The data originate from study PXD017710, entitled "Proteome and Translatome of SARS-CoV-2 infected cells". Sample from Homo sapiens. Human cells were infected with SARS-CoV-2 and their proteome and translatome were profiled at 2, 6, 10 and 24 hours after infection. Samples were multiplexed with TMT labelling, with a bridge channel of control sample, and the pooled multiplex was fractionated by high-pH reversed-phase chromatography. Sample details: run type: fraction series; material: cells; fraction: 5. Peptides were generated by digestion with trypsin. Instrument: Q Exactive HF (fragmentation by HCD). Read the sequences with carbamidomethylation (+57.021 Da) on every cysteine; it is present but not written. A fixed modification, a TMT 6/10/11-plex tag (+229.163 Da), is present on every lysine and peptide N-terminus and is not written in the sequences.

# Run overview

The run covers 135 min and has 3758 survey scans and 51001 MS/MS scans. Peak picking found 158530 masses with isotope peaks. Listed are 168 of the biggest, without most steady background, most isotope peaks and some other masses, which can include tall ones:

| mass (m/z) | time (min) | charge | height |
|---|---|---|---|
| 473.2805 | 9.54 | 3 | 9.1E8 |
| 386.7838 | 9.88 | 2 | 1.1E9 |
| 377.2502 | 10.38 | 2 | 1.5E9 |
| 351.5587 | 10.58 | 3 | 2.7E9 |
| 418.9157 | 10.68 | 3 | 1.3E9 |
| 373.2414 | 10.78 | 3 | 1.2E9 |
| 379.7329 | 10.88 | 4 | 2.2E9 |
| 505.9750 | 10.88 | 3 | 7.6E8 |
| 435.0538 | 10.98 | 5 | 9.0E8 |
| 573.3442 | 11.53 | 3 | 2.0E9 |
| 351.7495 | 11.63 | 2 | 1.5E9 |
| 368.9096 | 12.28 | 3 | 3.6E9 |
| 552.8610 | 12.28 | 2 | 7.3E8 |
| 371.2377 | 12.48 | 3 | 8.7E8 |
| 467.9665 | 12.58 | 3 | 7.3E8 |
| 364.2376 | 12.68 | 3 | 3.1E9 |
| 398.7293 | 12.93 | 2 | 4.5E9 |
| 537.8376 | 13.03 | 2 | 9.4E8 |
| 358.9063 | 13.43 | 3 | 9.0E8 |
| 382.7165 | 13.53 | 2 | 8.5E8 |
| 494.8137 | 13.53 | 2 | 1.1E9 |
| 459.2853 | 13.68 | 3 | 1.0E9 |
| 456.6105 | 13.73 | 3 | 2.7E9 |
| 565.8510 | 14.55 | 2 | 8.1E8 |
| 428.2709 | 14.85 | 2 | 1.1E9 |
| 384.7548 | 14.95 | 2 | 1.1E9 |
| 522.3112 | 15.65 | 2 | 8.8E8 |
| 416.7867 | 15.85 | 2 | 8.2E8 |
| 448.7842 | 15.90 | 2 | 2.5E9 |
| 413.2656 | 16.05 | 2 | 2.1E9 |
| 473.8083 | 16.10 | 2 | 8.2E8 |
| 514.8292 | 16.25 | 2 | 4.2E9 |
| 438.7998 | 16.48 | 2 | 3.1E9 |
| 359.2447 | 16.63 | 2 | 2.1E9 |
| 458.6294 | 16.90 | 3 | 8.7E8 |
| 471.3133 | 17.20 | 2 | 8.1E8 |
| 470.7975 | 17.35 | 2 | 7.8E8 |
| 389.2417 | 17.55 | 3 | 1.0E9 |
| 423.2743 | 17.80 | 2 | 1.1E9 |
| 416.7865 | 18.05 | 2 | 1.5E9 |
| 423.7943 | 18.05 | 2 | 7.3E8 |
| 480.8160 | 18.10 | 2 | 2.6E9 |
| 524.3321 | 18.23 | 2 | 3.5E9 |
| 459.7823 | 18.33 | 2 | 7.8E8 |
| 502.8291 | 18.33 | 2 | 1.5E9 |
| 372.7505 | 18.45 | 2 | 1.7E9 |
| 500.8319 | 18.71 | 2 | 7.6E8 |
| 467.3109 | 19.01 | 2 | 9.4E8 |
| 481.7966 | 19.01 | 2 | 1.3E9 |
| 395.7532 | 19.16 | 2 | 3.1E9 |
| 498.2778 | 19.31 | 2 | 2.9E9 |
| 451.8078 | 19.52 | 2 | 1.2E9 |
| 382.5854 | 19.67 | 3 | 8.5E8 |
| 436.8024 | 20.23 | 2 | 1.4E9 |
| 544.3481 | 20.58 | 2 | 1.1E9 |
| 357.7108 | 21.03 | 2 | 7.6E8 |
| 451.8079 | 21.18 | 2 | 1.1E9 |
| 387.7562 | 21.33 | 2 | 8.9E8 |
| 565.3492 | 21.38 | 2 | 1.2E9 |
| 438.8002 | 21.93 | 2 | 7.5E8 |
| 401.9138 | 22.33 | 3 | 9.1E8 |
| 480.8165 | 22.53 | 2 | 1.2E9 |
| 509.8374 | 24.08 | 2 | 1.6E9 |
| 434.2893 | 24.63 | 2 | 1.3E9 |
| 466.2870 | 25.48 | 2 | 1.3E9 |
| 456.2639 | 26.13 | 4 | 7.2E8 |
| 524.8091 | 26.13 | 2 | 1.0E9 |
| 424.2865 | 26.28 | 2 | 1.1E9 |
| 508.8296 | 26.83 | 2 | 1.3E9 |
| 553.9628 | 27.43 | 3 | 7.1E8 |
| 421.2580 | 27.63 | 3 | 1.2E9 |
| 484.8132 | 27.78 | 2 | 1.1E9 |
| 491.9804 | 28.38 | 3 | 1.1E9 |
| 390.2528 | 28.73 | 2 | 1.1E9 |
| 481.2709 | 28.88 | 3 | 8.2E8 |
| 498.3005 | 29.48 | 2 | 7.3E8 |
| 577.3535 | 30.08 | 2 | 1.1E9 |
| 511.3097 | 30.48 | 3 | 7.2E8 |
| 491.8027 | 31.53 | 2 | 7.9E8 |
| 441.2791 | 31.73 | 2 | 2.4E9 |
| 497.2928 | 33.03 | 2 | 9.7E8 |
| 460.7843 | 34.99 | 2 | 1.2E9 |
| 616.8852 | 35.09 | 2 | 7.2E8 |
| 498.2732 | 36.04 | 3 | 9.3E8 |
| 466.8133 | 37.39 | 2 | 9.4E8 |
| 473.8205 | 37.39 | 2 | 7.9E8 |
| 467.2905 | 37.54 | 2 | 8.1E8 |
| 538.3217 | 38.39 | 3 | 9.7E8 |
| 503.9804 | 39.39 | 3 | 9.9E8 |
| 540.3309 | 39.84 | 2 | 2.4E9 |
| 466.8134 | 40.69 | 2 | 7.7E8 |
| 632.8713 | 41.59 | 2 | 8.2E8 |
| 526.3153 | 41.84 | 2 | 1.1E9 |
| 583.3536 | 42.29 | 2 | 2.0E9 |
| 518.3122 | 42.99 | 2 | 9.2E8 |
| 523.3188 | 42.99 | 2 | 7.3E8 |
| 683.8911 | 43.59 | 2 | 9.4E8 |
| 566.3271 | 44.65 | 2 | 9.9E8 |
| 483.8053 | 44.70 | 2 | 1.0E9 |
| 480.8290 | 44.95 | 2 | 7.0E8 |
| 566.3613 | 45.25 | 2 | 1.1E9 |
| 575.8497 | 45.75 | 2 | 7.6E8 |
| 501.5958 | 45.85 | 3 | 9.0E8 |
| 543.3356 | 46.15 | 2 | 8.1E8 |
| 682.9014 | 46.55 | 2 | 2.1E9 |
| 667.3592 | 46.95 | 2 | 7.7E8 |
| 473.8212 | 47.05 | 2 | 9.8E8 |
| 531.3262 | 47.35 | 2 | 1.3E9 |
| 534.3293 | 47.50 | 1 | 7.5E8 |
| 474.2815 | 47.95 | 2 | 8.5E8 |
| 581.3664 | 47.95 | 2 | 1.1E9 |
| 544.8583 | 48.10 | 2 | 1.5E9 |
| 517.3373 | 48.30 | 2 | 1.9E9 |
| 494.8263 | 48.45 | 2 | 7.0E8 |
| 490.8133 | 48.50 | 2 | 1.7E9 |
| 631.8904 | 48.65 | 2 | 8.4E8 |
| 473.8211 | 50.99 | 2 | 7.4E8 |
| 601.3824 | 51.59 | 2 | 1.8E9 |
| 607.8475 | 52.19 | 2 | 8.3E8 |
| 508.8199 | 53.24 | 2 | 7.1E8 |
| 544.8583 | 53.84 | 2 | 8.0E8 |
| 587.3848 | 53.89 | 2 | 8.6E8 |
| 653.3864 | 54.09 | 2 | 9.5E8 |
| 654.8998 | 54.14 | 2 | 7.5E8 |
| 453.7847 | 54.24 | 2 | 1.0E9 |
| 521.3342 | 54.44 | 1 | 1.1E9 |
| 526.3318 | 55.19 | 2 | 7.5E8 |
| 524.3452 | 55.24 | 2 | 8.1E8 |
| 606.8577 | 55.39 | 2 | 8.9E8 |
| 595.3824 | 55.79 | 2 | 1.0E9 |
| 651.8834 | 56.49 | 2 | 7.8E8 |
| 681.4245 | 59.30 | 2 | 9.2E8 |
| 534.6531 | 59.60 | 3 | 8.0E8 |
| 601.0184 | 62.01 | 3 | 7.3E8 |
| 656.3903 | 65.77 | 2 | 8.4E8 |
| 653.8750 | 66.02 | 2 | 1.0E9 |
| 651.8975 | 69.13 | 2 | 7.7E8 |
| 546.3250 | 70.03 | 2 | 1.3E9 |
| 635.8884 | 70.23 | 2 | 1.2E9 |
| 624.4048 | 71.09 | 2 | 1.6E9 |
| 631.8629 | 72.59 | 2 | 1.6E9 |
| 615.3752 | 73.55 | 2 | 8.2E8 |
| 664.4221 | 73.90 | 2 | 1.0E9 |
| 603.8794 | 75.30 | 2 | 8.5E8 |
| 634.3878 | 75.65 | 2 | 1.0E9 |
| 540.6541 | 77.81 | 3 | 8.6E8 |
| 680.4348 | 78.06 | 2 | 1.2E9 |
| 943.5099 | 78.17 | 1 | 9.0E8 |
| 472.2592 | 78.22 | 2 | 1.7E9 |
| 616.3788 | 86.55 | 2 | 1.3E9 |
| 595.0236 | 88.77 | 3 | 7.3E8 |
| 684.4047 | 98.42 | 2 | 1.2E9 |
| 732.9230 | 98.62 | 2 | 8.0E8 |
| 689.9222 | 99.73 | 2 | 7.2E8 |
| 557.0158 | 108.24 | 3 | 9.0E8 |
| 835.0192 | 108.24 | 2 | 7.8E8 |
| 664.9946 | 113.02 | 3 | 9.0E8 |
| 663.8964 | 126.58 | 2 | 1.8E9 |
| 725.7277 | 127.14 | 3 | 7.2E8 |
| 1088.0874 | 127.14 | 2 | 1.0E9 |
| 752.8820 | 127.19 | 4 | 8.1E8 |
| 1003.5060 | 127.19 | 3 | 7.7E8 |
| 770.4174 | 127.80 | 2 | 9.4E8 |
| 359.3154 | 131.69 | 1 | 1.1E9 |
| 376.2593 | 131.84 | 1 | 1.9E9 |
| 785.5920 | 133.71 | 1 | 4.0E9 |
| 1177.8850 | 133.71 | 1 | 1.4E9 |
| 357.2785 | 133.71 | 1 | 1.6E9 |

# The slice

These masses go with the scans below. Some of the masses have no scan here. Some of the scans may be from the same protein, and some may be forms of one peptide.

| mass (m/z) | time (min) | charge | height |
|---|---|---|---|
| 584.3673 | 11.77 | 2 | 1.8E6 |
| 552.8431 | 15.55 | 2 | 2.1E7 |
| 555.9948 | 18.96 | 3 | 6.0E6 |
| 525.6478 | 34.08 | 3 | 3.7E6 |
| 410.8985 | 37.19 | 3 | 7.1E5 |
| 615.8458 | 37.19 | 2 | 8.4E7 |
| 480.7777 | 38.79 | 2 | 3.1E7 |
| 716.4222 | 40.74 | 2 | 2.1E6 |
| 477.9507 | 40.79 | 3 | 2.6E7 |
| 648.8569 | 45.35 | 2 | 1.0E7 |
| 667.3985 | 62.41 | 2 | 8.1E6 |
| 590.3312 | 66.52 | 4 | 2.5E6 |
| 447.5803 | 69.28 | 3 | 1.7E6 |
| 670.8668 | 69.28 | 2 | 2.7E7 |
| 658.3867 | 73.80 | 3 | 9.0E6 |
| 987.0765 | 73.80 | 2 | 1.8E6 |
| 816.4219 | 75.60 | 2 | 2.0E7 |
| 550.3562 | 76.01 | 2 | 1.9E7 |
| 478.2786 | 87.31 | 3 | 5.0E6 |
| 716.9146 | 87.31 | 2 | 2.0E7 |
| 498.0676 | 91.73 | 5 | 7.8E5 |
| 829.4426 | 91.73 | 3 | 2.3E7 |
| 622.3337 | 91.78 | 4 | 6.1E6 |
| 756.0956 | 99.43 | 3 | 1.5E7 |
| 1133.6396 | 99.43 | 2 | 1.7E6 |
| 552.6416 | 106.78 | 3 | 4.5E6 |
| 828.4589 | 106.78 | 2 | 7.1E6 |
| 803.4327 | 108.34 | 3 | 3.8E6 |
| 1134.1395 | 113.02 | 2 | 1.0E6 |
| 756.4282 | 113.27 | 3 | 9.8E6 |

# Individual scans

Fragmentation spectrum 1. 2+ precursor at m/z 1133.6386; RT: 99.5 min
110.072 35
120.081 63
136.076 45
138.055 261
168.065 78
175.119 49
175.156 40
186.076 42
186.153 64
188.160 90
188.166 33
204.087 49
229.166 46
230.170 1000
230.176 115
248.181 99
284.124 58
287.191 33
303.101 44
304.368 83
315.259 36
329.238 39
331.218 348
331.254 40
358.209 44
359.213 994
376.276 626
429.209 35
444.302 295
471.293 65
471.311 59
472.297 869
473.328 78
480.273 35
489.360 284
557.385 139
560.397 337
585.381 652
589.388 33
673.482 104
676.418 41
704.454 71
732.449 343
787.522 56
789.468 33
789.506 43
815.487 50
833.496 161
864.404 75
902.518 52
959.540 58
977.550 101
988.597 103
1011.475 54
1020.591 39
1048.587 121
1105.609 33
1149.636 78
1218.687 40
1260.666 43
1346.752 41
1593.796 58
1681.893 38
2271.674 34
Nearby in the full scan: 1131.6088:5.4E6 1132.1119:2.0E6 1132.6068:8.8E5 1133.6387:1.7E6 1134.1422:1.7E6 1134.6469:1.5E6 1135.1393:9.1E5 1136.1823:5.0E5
Candidate sequences:
- EIIFTSGATESNNIAIK (0.99)
Source protein: Cysteine desulfurase (NFS1, Q9Y697)
Ions assigned:
120.081  imm(F)
230.170  whole tag
331.218  a(1)
359.213  b(1)
376.276  y(1)
429.209  internal SNNI
444.302  a(2)
472.297  b(2)
489.360  y(2)
557.385  a(3)
560.397  y(3)
585.381  b(3)
673.482  y(4)
704.454  a(4)
732.449  b(4)
787.522  y(5)
815.487  b(5)-18
833.496  b(5)
902.518  b(6)-18
959.540  b(7)-18
977.550  b(7)
988.597  y(7)
1020.591  a(8)
1048.587  b(8)
1149.636  b(9)
1218.687  y(9)
1260.666  b(10)-18
1346.752  y(11)
1593.796  b(13)
1681.893  y(14)

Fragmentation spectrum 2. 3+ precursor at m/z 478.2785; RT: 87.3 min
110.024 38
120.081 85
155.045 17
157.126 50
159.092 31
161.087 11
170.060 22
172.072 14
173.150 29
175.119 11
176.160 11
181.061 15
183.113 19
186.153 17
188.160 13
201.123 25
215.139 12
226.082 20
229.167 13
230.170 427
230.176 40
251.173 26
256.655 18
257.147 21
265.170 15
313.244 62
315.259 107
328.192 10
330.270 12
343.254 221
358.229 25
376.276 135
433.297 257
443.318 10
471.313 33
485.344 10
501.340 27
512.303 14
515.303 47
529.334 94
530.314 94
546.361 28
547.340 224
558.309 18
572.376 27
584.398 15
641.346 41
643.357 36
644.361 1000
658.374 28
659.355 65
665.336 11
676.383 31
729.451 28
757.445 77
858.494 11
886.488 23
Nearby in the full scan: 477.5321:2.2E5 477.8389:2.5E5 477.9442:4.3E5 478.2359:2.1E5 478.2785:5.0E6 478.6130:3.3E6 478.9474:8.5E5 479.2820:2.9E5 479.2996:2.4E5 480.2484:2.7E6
Candidate sequences:
- LWDLENGK (0.99)
Source protein: Superkiller complex protein 8 (SKIC8, Q9GZS3)
Ions assigned:
159.092  imm(W)
172.072  internal NG
230.170  whole tag
315.259  a(1)
343.254  b(1)
376.276  y(1)
433.297  y(2)
501.340  a(2)
529.334  b(2)
530.314  y(3)-17
547.340  y(3)
644.361  b(3)
658.374  y(4)-18
659.355  y(4)-17
676.383  y(4)
729.451  a(4)
757.445  b(4)
858.494  a(5)
886.488  b(5)

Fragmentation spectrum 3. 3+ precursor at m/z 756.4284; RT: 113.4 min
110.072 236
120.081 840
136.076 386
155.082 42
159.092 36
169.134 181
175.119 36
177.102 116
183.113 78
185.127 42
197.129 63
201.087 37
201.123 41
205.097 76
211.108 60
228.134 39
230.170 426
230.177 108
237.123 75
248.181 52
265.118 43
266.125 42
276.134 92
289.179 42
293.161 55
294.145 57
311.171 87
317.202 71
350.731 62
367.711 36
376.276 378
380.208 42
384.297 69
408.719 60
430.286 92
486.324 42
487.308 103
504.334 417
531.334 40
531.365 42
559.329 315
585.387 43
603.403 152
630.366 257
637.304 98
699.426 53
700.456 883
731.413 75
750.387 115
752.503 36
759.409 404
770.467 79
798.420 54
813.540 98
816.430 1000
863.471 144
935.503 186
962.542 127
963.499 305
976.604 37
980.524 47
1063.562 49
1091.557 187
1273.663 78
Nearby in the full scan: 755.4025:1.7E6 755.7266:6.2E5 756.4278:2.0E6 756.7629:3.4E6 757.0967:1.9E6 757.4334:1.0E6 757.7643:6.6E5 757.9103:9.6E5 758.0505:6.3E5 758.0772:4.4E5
Candidate sequences:
- SLEAEGFQVTYLPVQK (0.99)
Source protein: Cysteine desulfurase (NFS1, Q9Y697)
Ions assigned:
120.081  imm(F)
136.076  imm(Y)
169.134  internal PV-28
177.102  internal GF-28
183.113  internal VT-18
197.129  internal PV
201.087  internal EA
201.123  internal VT
205.097  internal GF
228.134  internal QV
230.170  whole tag
237.123  internal TY-28
265.118  internal TY
276.134  internal FQ
317.202  b(1)
350.731  y(4)^2
376.276  y(1)
430.286  b(2)
486.324  y(2)-18
487.308  y(2)-17
504.334  y(2)
531.334  a(3)
559.329  b(3)
603.403  y(3)
630.366  b(4)
700.456  y(4)
731.413  a(5)
759.409  b(5)
798.420  b(6)-18
813.540  y(5)
816.430  b(6)
935.503  a(7)
963.499  b(7)
976.604  y(6)
1063.562  a(8)
1091.557  b(8)
1273.663  b(10)-18

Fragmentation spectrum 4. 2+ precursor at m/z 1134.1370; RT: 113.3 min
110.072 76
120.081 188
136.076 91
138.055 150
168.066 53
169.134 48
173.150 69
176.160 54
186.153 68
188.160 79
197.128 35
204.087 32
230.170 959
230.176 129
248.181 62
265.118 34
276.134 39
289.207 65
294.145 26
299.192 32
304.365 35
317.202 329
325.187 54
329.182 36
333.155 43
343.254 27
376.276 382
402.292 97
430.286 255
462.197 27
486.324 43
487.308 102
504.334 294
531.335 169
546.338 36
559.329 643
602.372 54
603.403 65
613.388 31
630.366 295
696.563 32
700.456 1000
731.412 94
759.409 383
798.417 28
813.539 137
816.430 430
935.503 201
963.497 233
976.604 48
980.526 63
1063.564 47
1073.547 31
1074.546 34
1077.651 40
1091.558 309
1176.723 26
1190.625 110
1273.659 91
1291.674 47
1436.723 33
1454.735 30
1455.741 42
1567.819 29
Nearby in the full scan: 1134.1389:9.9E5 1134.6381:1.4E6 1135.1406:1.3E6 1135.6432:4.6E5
Same neutral mass as scan 3, at another charge and at about the same time. Recurring here: that scan's b(7), b(8), y(1), y(2), y(3), y(4), y(5) and y(6).
Candidate sequences:
- SLEAEGFQVTYLPVQK (0.99)
Source protein: Cysteine desulfurase (NFS1, Q9Y697)
Ions assigned:
120.081  imm(F)
136.076  imm(Y)
169.134  internal PV-28
197.128  internal PV
230.170  whole tag
265.118  internal TY
276.134  internal FQ
289.207  a(1)
317.202  b(1)
325.187  internal PVQ
329.182  internal QVT
333.155  internal GFQ
376.276  y(1)
402.292  a(2)
430.286  b(2)
462.197  internal EGFQ
486.324  y(2)-18
487.308  y(2)-17
504.334  y(2)
531.335  a(3)
559.329  b(3)
602.372  a(4)
603.403  y(3)
630.366  b(4)
700.456  y(4)
731.412  a(5)
759.409  b(5)
798.417  b(6)-18
813.539  y(5)
816.430  b(6)
935.503  a(7)
963.497  b(7)
976.604  y(6)
1063.564  a(8)
1073.547  b(8)-18
1074.546  b(8)-18 iso1
1077.651  y(7)
1091.558  b(8)
1176.723  y(8)
1190.625  b(9)
1273.659  b(10)-18
1291.674  b(10)
1436.723  b(11)-18
1454.735  b(11)
1455.741  b(11) iso1
1567.819  b(12)

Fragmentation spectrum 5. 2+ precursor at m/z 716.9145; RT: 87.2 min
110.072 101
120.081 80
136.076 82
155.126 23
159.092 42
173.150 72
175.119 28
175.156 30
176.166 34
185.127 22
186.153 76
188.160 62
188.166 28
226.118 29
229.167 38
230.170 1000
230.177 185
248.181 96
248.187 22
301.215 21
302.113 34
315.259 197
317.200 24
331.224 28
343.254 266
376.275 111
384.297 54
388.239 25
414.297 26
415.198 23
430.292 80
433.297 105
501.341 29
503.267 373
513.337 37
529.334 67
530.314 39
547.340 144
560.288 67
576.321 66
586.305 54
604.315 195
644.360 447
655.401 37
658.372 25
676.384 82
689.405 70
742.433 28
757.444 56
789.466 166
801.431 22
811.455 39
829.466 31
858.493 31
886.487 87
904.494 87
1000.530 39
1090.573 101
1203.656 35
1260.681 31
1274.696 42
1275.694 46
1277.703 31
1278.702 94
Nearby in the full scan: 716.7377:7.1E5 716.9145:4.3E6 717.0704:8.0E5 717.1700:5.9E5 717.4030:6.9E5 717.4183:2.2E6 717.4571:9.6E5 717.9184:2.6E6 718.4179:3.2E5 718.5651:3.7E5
Same neutral mass as scan 2, at another charge and at about the same time. The peaks in common include scan 2's b(2), b(3), b(4), b(5), y(1), y(2), y(3) and y(4).
Candidate sequences:
- LWDLENGK (0.99)
Source protein: Superkiller complex protein 8 (SKIC8, Q9GZS3)
Ions assigned:
159.092  imm(W)
230.170  whole tag
315.259  a(1)
343.254  b(1)
376.275  y(1)
415.198  internal WDL
433.297  y(2)
501.341  a(2)
529.334  b(2)
530.314  y(3)-17
547.340  y(3)
644.360  b(3)
658.372  y(4)-18
676.384  y(4)
757.444  b(4)
789.466  y(5)
858.493  a(5)
886.487  b(5)
904.494  y(6)
1000.530  b(6)
1090.573  y(7)

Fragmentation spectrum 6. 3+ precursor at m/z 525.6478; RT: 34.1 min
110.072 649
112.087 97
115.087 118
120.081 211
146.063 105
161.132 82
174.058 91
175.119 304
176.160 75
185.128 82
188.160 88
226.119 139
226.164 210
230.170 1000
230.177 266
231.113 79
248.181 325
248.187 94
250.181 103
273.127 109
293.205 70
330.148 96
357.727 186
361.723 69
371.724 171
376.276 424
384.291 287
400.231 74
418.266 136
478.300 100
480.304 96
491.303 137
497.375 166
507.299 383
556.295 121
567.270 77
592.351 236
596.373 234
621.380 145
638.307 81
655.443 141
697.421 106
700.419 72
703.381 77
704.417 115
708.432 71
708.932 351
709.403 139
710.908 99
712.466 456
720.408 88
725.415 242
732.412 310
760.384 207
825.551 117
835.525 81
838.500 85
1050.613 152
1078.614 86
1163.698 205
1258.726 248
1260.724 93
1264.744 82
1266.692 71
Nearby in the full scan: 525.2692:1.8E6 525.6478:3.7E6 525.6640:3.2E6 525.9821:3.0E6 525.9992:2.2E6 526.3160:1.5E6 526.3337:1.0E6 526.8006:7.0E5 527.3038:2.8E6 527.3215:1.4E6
Candidate sequences: no peptide assigned

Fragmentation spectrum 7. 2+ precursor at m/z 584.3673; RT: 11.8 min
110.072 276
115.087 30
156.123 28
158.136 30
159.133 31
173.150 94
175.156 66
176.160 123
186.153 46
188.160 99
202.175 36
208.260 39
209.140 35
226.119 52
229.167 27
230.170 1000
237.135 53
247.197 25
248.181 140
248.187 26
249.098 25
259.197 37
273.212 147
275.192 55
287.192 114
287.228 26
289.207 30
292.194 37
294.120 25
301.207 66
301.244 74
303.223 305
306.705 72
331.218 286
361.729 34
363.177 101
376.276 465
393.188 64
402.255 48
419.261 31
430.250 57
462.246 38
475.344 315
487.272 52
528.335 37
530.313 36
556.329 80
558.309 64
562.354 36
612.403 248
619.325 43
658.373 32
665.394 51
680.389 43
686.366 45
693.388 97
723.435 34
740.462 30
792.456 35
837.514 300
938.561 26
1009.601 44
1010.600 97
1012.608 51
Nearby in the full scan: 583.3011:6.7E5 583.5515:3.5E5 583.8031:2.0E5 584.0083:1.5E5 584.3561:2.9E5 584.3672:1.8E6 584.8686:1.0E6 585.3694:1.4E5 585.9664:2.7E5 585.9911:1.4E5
Candidate sequences: no peptide assigned

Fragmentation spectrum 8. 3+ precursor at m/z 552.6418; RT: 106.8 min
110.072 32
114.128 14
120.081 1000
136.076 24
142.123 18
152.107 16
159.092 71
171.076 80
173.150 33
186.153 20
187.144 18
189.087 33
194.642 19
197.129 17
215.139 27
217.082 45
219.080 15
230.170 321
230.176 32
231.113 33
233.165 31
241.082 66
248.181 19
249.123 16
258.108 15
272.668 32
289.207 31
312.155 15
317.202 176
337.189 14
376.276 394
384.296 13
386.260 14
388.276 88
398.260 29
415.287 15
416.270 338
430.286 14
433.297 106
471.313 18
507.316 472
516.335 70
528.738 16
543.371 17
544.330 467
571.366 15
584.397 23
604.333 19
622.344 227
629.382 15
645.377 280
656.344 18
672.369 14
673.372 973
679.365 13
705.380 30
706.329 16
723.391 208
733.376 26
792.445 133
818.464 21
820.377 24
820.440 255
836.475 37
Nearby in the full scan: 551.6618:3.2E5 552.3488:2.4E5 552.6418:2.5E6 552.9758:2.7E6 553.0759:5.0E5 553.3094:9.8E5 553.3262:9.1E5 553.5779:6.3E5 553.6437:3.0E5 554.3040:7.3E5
Candidate sequences:
- SVQEFLTDMK (0.99)
Source protein: Tyrosine-protein kinase BAZ1B (BAZ1B, Q9UIG0)
Ions assigned:
120.081  imm(F)
187.144  internal LT-28
189.087  internal TD-28
197.129  internal LT-18
215.139  internal LT
217.082  internal TD
230.170  whole tag
258.108  internal QE
289.207  a(1)
317.202  b(1)
376.276  y(1)
388.276  a(2)
398.260  b(2)-18
416.270  b(2)
507.316  y(2)
516.335  a(3)
544.330  b(3)
604.333  y(3)-18
622.344  y(3)
645.377  a(4)
656.344  b(4)-17
673.372  b(4)
705.380  y(4)-18
723.391  y(4)
792.445  a(5)
818.464  y(5)-18
820.440  b(5)
836.475  y(5)

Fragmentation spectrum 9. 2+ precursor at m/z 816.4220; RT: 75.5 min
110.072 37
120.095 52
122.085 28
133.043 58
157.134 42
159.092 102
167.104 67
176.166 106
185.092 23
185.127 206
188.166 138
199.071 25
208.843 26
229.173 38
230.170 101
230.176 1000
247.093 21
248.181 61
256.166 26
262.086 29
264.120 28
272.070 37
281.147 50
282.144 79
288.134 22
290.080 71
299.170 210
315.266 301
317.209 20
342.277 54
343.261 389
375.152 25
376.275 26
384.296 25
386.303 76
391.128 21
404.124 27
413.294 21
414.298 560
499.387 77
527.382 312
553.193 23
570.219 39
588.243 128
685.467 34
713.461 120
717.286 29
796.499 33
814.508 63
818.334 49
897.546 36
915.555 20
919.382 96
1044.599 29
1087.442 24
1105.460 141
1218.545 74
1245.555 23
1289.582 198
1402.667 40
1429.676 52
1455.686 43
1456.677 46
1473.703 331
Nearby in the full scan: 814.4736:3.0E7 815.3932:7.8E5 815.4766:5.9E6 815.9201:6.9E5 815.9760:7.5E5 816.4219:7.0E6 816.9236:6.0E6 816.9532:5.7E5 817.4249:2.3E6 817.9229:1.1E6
Candidate sequences: no peptide assigned

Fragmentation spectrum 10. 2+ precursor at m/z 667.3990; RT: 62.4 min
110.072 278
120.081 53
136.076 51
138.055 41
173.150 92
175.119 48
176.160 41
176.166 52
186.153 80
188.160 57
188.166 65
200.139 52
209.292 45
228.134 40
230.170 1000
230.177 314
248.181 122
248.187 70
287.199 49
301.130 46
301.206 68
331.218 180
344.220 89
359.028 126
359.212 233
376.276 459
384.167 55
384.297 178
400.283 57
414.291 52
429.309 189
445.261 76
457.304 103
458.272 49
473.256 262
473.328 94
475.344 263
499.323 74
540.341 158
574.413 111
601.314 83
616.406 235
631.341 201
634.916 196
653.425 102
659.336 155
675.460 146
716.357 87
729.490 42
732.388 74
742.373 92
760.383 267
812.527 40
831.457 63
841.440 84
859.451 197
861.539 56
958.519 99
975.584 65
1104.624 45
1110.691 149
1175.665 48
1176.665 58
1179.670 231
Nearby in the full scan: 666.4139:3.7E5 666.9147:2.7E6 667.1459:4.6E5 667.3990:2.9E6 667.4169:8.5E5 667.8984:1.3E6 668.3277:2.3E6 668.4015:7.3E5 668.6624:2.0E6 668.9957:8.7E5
Candidate sequences:
- ENWTVVK (0.99)
Source protein: Chromatin assembly factor 1 subunit B (CHAF1B, Q13112)
Ions assigned:
230.170  whole tag
331.218  a(1)
359.212  b(1)
376.276  y(1)
445.261  a(2)
473.256  b(2)
475.344  y(2)
574.413  y(3)
631.341  a(3)
659.336  b(3)
675.460  y(4)
732.388  a(4)
742.373  b(4)-18
760.383  b(4)
831.457  a(5)
841.440  b(5)-18
859.451  b(5)
861.539  y(5)
958.519  b(6)
975.584  y(6)

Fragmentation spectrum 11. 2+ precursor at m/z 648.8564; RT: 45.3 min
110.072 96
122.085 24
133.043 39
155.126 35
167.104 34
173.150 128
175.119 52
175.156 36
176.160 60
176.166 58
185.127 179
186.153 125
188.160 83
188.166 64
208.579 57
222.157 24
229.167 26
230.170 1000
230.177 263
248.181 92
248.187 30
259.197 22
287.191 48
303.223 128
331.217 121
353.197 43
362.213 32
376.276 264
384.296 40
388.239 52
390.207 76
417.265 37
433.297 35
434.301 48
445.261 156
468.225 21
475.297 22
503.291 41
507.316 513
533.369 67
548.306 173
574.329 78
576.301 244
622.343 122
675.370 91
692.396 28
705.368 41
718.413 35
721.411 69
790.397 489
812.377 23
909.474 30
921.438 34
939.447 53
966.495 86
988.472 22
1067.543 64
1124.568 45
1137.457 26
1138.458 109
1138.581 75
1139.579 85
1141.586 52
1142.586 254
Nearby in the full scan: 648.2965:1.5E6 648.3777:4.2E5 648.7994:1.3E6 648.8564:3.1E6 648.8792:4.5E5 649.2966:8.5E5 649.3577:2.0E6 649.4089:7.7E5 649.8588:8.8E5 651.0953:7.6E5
Candidate sequences:
- TGGMVDMK (0.99)
Source protein: Splicing factor C9orf78 (C9orf78, Q9NZ63)
Ions assigned:
230.170  whole tag
303.223  a(1)
331.217  b(1)
376.276  y(1)
388.239  b(2)
417.265  a(3)
445.261  b(3)
507.316  y(2)
548.306  a(4)
576.301  b(4)
622.343  y(3)
675.370  b(5)
721.411  y(4)
790.397  b(6)
909.474  y(6)
921.438  b(7)
966.495  y(7)

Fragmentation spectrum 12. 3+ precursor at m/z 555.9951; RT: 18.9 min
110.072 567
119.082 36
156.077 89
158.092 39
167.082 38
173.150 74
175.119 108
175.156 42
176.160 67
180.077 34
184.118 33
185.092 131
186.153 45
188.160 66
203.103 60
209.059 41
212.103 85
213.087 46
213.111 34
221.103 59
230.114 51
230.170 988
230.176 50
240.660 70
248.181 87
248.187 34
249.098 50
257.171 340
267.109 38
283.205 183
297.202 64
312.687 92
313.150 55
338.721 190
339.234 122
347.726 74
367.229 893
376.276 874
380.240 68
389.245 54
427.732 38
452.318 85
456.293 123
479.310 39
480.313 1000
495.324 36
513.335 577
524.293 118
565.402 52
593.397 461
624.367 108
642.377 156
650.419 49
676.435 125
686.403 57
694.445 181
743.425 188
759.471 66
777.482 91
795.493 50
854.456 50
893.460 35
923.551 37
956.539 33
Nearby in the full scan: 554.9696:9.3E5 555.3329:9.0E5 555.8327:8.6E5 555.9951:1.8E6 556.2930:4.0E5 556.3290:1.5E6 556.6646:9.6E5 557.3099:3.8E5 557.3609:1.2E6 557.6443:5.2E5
Candidate sequences:
- HLITTQTEHK (0.99)
Source protein: Cysteine desulfurase (NFS1, Q9Y697)
Ions assigned:
110.072  imm(H)
184.118  b(1)^2
185.092  internal TT-18
203.103  internal TT
212.103  internal TQ-18
230.114  internal TQ
230.170  whole tag
240.660  b(2)^2
249.098  internal EH-18
257.171  y(2)^2
267.109  internal EH
297.202  b(3)^2
312.687  y(3)-18^2
338.721  b(4)-18^2
339.234  a(1)
347.726  b(4)^2
367.229  b(1)
376.276  y(1)
389.245  b(5)-18^2
427.732  y(5)-17^2
452.318  a(2)
480.313  b(2)
495.324  y(2)-18
513.335  y(2)
565.402  a(3)
593.397  b(3)
624.367  y(3)-18
642.377  y(3)
676.435  b(4)-18
694.445  b(4)
743.425  y(4)
777.482  b(5)-18
795.493  b(5)
854.456  y(5)-17
923.551  b(6)

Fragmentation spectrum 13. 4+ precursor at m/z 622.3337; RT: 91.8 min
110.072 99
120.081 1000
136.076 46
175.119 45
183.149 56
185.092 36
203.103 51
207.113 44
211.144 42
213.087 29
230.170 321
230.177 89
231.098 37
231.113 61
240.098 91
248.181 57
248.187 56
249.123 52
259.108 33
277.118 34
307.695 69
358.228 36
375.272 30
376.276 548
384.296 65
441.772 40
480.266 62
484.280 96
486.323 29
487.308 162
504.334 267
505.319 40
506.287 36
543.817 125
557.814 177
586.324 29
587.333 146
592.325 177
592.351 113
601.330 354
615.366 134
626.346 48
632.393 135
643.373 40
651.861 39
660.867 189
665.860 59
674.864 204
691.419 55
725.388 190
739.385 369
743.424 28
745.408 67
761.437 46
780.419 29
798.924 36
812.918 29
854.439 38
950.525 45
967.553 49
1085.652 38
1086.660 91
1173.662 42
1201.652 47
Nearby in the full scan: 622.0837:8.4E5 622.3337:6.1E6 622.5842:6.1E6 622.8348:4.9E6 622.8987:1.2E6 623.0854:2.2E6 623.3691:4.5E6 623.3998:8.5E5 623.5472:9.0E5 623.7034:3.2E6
Candidate sequences:
- QREPGLGFSFEFTEQQK (0.99)
Source protein: Medium-chain specific acyl-CoA dehydrogenase, mitochondrial (ACADM, P11310)
Ions assigned:
120.081  imm(F)
203.103  internal TE-28
213.087  internal TE-18
230.170  whole tag
231.098  internal TE
231.113  internal FT-18
249.123  internal FT
259.108  internal FE-18
277.118  internal FE
358.228  b(1)
376.276  y(1)
484.280  b(7)^2
486.323  y(2)-18
487.308  y(2)-17
504.334  y(2)
557.814  b(8)^2
592.325  b(9)-18^2
601.330  b(9)^2
626.346  b(3)-17
632.393  y(3)
643.373  b(3)
665.860  b(10)-18^2
674.864  b(10)^2
739.385  b(11)^2
743.424  y(4)-18
761.437  y(4)
780.419  b(5)-17
812.918  b(12)^2
854.439  b(13)-18^2
950.525  b(7)-17
967.553  b(7)
1173.662  a(9)
1201.652  b(9)

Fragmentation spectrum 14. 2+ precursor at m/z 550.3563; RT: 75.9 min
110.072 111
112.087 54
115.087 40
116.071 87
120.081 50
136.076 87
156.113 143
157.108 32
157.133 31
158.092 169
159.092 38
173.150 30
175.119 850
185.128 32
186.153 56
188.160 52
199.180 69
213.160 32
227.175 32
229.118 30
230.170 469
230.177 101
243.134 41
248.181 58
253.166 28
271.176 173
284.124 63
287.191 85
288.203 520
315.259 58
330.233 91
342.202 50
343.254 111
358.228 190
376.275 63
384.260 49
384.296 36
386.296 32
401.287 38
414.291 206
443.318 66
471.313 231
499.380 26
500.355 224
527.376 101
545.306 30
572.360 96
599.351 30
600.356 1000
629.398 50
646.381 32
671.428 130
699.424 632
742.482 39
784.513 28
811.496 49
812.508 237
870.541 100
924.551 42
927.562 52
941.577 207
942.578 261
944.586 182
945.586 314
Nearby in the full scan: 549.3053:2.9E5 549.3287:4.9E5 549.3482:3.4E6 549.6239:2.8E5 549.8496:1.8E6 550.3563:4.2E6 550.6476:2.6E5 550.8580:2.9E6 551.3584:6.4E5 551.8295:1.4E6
Candidate sequences:
- GAIEVLIR (0.99)
Source protein: RNA-binding protein 25 (RBM25, P49756)
Ions assigned:
112.087  imm(R-17)
157.108  y(1)-18
157.133  internal AI-28
158.092  y(1)-17
175.119  y(1)
185.128  internal AI
199.180  internal LI-28
213.160  internal VL
227.175  internal LI
229.118  internal EV
230.170  whole tag
243.134  internal IE
271.176  y(2)-17
287.191  b(1)
288.203  y(2)
330.233  a(2)
342.202  internal IEV
358.228  b(2)
384.260  y(3)-17
401.287  y(3)
443.318  a(3)
471.313  b(3)
500.355  y(4)
572.360  a(4)
600.356  b(4)
629.398  y(5)
671.428  a(5)
699.424  b(5)
742.482  y(6)
784.513  a(6)
812.508  b(6)

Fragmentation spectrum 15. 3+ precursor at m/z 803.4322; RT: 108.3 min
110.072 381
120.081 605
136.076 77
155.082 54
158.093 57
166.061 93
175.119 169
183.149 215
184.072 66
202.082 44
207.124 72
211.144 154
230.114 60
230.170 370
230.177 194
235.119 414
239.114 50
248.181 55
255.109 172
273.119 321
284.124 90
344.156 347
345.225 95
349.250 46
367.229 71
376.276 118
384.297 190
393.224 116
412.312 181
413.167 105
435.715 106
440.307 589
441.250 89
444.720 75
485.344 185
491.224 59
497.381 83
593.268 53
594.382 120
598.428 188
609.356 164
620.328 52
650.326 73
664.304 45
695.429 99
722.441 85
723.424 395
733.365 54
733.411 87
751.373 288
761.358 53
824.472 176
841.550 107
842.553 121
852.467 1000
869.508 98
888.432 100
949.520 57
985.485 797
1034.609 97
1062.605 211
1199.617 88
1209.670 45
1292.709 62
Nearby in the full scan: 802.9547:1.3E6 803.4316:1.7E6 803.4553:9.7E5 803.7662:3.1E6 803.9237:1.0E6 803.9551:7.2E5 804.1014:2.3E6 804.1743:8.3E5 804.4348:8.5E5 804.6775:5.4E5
Candidate sequences:
- PLPGEEPLFTIPHTQEAFR (0.99)
Source protein: Tyrosine-protein kinase BAZ1B (BAZ1B, Q9UIG0)
Ions assigned:
110.072  imm(H)
120.081  imm(F)
155.082  internal PG
158.093  y(1)-17
175.119  y(1)
183.149  internal LP-28
207.124  internal PH-28
211.144  internal LP
230.114  internal TQ
230.170  whole tag
235.119  internal PH
239.114  internal HT
284.124  internal PGE
393.224  y(3)
412.312  a(2)
413.167  internal PGEE
435.715  y(7)-18^2
440.307  b(2)
444.720  y(7)^2
593.268  internal PHTQE
594.382  b(4)
650.326  y(5)
664.304  internal PHTQEA
695.429  a(5)
723.424  b(5)
733.365  y(6)-18
751.373  y(6)
824.472  a(6)
852.467  b(6)
888.432  y(7)
949.520  b(7)
985.485  y(8)
1034.609  a(8)
1062.605  b(8)
1199.617  y(10)
1209.670  b(9)
1292.709  b(10)-18

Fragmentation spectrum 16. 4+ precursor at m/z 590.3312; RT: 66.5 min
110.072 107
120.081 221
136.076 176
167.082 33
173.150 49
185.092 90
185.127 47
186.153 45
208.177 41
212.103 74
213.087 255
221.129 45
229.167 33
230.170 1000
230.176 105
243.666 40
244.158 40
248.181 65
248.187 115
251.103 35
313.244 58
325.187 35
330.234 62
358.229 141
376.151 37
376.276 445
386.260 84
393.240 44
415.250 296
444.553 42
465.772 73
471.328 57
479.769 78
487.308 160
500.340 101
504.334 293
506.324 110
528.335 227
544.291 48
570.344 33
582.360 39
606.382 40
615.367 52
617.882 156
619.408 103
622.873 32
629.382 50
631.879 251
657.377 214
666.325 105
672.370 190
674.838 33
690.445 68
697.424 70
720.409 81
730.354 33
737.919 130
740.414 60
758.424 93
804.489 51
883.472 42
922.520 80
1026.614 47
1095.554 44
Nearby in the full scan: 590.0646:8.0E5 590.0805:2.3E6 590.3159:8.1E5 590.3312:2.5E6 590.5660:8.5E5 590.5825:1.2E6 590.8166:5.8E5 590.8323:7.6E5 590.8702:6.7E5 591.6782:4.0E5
Candidate sequences:
- QGLETFKPDYSEQK with an M+1 precursor (0.99)
Source protein: FMR1-interacting protein NUFIP2 (NUFIP2, Q7Z417)
Ions assigned:
120.081  imm(F)
136.076  imm(Y)
185.092  internal PD-28
213.087  internal PD
230.170  whole tag
244.158  y(2)-17^2
251.103  internal YS
330.234  a(1)
358.229  b(1)
376.151  internal PDY
376.276  y(1)
415.250  b(2)
487.308  y(2)-17
500.340  a(3)
504.334  y(2)
528.335  b(3)
570.344  internal KPD
606.382  internal TFK
615.367  y(3)-18
622.873  b(7)-18^2
629.382  a(4)
631.879  b(7)^2
657.377  b(4)
720.409  y(4)
737.919  b(9)^2
740.414  b(5)-18
758.424  b(5)
883.472  y(5)
1095.554  y(7)

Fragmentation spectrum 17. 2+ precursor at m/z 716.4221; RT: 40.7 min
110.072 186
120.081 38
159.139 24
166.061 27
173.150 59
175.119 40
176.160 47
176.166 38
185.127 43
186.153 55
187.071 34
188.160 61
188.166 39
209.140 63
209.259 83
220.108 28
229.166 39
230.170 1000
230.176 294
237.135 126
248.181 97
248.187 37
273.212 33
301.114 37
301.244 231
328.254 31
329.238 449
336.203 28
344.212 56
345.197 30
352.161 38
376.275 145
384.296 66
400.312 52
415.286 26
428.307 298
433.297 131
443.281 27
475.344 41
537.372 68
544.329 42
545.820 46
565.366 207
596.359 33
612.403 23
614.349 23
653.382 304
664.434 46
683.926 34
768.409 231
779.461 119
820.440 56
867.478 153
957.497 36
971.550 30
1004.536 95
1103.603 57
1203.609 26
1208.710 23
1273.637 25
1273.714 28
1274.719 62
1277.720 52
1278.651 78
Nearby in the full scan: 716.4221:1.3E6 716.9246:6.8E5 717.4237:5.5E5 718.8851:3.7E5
Candidate sequences:
- NVTFEHVK (0.90)
Source protein: ATP-dependent zinc metalloprotease YME1L1 (YME1L1, Q96TA2)
Ions assigned:
110.072  imm(H)
120.081  imm(F)
230.170  whole tag
344.212  b(1)
376.275  y(1)
415.286  a(2)
443.281  b(2)
475.344  y(2)
544.329  b(3)
612.403  y(3)
820.440  b(5)
957.497  b(6)
971.550  y(6)-18

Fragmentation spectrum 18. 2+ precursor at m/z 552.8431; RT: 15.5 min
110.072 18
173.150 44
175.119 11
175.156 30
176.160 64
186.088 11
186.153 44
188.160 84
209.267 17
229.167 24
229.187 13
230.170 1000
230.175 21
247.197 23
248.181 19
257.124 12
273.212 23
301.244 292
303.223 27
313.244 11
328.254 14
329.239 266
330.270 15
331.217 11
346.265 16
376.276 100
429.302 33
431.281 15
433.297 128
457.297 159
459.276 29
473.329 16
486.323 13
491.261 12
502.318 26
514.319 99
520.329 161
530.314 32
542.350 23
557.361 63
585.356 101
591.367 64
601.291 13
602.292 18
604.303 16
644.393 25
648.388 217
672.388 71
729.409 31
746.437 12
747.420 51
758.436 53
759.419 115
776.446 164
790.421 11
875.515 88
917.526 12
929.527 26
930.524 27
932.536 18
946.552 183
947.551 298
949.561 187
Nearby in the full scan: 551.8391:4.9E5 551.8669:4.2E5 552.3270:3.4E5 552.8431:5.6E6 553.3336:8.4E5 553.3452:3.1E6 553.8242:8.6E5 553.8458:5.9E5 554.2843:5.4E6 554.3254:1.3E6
Candidate sequences:
- VQGASGK (0.99)
Source protein: RNA-binding protein 25 (RBM25, P49756)
Ions assigned:
186.088  internal QG
230.170  whole tag
257.124  internal QGA
301.244  a(1)
329.239  b(1)
376.276  y(1)
429.302  a(2)
433.297  y(2)
457.297  b(2)
486.323  a(3)
502.318  y(3)-18
514.319  b(3)
520.329  y(3)
557.361  a(4)
585.356  b(4)
591.367  y(4)
644.393  a(5)
648.388  y(5)
672.388  b(5)
729.409  b(6)
758.436  y(6)-18
759.419  y(6)-17
776.446  y(6)

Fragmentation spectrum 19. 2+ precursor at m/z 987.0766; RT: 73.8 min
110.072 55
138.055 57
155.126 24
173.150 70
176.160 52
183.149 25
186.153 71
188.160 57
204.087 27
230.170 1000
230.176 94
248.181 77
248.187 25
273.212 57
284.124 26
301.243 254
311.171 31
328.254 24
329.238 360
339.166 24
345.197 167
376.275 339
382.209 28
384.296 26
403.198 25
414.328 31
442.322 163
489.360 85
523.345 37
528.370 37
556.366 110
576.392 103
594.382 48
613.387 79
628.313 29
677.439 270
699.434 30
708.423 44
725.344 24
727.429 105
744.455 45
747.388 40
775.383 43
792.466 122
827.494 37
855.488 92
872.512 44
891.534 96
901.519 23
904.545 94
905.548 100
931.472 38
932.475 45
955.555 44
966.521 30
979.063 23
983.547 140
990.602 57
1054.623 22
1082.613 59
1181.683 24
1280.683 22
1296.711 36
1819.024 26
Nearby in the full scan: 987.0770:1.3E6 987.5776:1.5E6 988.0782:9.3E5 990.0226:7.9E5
Candidate sequences:
- VLNGNQQVVDTSLK (0.99)
Source protein: FMR1-interacting protein NUFIP2 (NUFIP2, Q7Z417)
Ions assigned:
230.170  whole tag
301.243  a(1)
329.238  b(1)
376.275  y(1)
414.328  a(2)
442.322  b(2)
489.360  y(2)
528.370  a(3)
556.366  b(3)
576.392  y(3)
613.387  b(4)
677.439  y(4)
699.434  a(5)
727.429  b(5)
792.466  y(5)
827.494  a(6)
855.488  b(6)
891.534  y(6)
955.555  a(7)
966.521  b(7)-17
983.547  b(7)
990.602  y(7)
1054.623  a(8)
1082.613  b(8)
1181.683  b(9)
1296.711  b(10)
Probable co-eluting peptide: DPEGFVGHPVNAFK (2+, m/z 986.54): y(2) 523.345, y(3) 594.382, b(4) 628.313, y(4) 708.423, b(5) 775.383, y(6) 904.545, b(7) 931.472

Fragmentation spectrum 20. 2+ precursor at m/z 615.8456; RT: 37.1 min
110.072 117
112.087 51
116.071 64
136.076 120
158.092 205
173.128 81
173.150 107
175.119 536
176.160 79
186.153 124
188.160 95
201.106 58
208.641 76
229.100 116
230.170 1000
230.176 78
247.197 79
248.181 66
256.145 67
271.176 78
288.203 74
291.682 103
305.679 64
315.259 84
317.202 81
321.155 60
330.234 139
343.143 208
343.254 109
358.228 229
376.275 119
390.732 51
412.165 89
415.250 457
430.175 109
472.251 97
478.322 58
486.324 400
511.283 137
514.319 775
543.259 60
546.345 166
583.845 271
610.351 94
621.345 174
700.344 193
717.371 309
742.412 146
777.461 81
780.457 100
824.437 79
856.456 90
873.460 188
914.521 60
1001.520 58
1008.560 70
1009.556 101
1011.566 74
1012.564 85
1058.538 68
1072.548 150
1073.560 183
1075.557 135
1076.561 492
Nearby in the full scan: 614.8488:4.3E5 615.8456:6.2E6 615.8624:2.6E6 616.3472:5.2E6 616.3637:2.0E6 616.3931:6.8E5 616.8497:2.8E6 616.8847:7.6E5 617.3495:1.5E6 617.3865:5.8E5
Candidate sequences:
- QGVPMNSLR (0.99)
Source protein: Small ubiquitin-related modifier 1 (SUMO1, P63165)
Ions assigned:
112.087  imm(R-17)
158.092  y(1)-17
175.119  y(1)
230.170  whole tag
271.176  y(2)-17
288.203  y(2)
330.234  a(1)
343.143  internal PMN
358.228  b(1)
415.250  b(2)
430.175  internal PMNS
472.251  y(4)-17
486.324  a(3)
514.319  b(3)
543.259  internal PMNSL
700.344  y(6)-17
717.371  y(6)
742.412  b(5)
856.456  b(6)
873.460  y(8)

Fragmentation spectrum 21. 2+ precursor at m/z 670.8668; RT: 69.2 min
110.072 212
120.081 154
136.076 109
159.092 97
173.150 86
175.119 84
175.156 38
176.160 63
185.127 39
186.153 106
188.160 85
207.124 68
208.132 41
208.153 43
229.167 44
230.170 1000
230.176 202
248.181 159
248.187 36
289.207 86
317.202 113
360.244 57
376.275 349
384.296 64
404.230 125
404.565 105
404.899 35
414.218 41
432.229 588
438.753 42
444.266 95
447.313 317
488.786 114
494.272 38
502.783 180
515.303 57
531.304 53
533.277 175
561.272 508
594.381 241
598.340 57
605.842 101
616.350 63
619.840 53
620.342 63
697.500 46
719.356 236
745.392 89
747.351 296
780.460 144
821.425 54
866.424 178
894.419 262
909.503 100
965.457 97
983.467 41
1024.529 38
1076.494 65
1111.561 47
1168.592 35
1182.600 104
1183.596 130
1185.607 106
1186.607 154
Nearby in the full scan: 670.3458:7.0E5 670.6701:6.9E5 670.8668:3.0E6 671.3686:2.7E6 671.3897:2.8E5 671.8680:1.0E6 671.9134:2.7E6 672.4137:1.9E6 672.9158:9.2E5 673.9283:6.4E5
Candidate sequences:
- SDEWFAK (0.99)
Source protein: Glyoxalase domain-containing protein 4 (GLOD4, Q9HC38)
Ions assigned:
120.081  imm(F)
159.092  imm(W)
230.170  whole tag
289.207  a(1)
317.202  b(1)
376.275  y(1)
404.230  a(2)
414.218  b(2)-18
432.229  b(2)
447.313  y(2)
533.277  a(3)
561.272  b(3)
594.381  y(3)
719.356  a(4)
747.351  b(4)
780.460  y(4)
866.424  a(5)
894.419  b(5)
909.503  y(5)
965.457  b(6)
1024.529  y(6)

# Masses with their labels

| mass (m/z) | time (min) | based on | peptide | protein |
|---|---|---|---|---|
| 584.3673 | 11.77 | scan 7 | unlabelled | - |
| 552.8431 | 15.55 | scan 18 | VQGASGK | RBM25 |
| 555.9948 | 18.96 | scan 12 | HLITTQTEHK | NFS1 |
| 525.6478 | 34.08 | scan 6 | unlabelled | - |
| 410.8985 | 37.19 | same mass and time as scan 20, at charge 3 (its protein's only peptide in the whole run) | QGVPMNSLR | SUMO1 (rests on one peptide) |
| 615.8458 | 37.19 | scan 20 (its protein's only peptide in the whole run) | QGVPMNSLR | SUMO1 (rests on one peptide) |
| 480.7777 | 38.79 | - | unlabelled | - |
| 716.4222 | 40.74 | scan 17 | NVTFEHVK | YME1L1 |
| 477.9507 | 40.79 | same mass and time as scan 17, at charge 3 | NVTFEHVK | YME1L1 |
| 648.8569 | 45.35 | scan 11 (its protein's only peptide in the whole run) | TGGMVDMK | C9orf78 (rests on one peptide) |
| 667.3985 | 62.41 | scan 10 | ENWTVVK | CHAF1B |
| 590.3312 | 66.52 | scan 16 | QGLETFKPDYSEQK with an M+1 precursor | NUFIP2 |
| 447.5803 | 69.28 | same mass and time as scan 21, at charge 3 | SDEWFAK | GLOD4 |
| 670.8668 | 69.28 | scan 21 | SDEWFAK | GLOD4 |
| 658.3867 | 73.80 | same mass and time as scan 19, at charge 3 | VLNGNQQVVDTSLK | NUFIP2 |
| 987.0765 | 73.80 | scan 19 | VLNGNQQVVDTSLK | NUFIP2 |
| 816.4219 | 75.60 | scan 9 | unlabelled | - |
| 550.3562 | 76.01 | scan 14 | GAIEVLIR | RBM25 |
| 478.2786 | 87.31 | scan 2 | LWDLENGK | SKIC8 |
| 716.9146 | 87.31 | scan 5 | LWDLENGK | SKIC8 |
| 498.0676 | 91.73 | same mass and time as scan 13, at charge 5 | QREPGLGFSFEFTEQQK | ACADM |
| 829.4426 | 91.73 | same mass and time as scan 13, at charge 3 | QREPGLGFSFEFTEQQK | ACADM |
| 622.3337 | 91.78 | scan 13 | QREPGLGFSFEFTEQQK | ACADM |
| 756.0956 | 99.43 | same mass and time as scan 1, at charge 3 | EIIFTSGATESNNIAIK | NFS1 |
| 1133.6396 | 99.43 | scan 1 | EIIFTSGATESNNIAIK | NFS1 |
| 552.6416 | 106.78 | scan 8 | SVQEFLTDMK | BAZ1B |
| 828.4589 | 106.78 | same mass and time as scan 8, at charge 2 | SVQEFLTDMK | BAZ1B |
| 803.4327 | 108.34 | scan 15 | PLPGEEPLFTIPHTQEAFR | BAZ1B |
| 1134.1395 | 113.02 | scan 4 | SLEAEGFQVTYLPVQK | NFS1 |
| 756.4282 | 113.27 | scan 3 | SLEAEGFQVTYLPVQK | NFS1 |

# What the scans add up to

- Scans 1, 3, 4 and 12: 3 peptides of Cysteine desulfurase (NFS1, Q9Y697). These scans cover residues 120-136, 148-157 and 165-180 of its 457 residues.
- Scans 8 and 15: 2 peptides of Tyrosine-protein kinase BAZ1B (BAZ1B, Q9UIG0). These scans cover residues 15-33 and 1400-1409 of its 1483 residues.
- Scans 14 and 18: 2 peptides of RNA-binding protein 25 (RBM25, P49756). These scans cover residues 119-125 and 209-216 of its 843 residues.
- Scans 16 and 19: 2 peptides of FMR1-interacting protein NUFIP2 (NUFIP2, Q7Z417). These scans cover residues 123-136 and 256-269 of its 695 residues.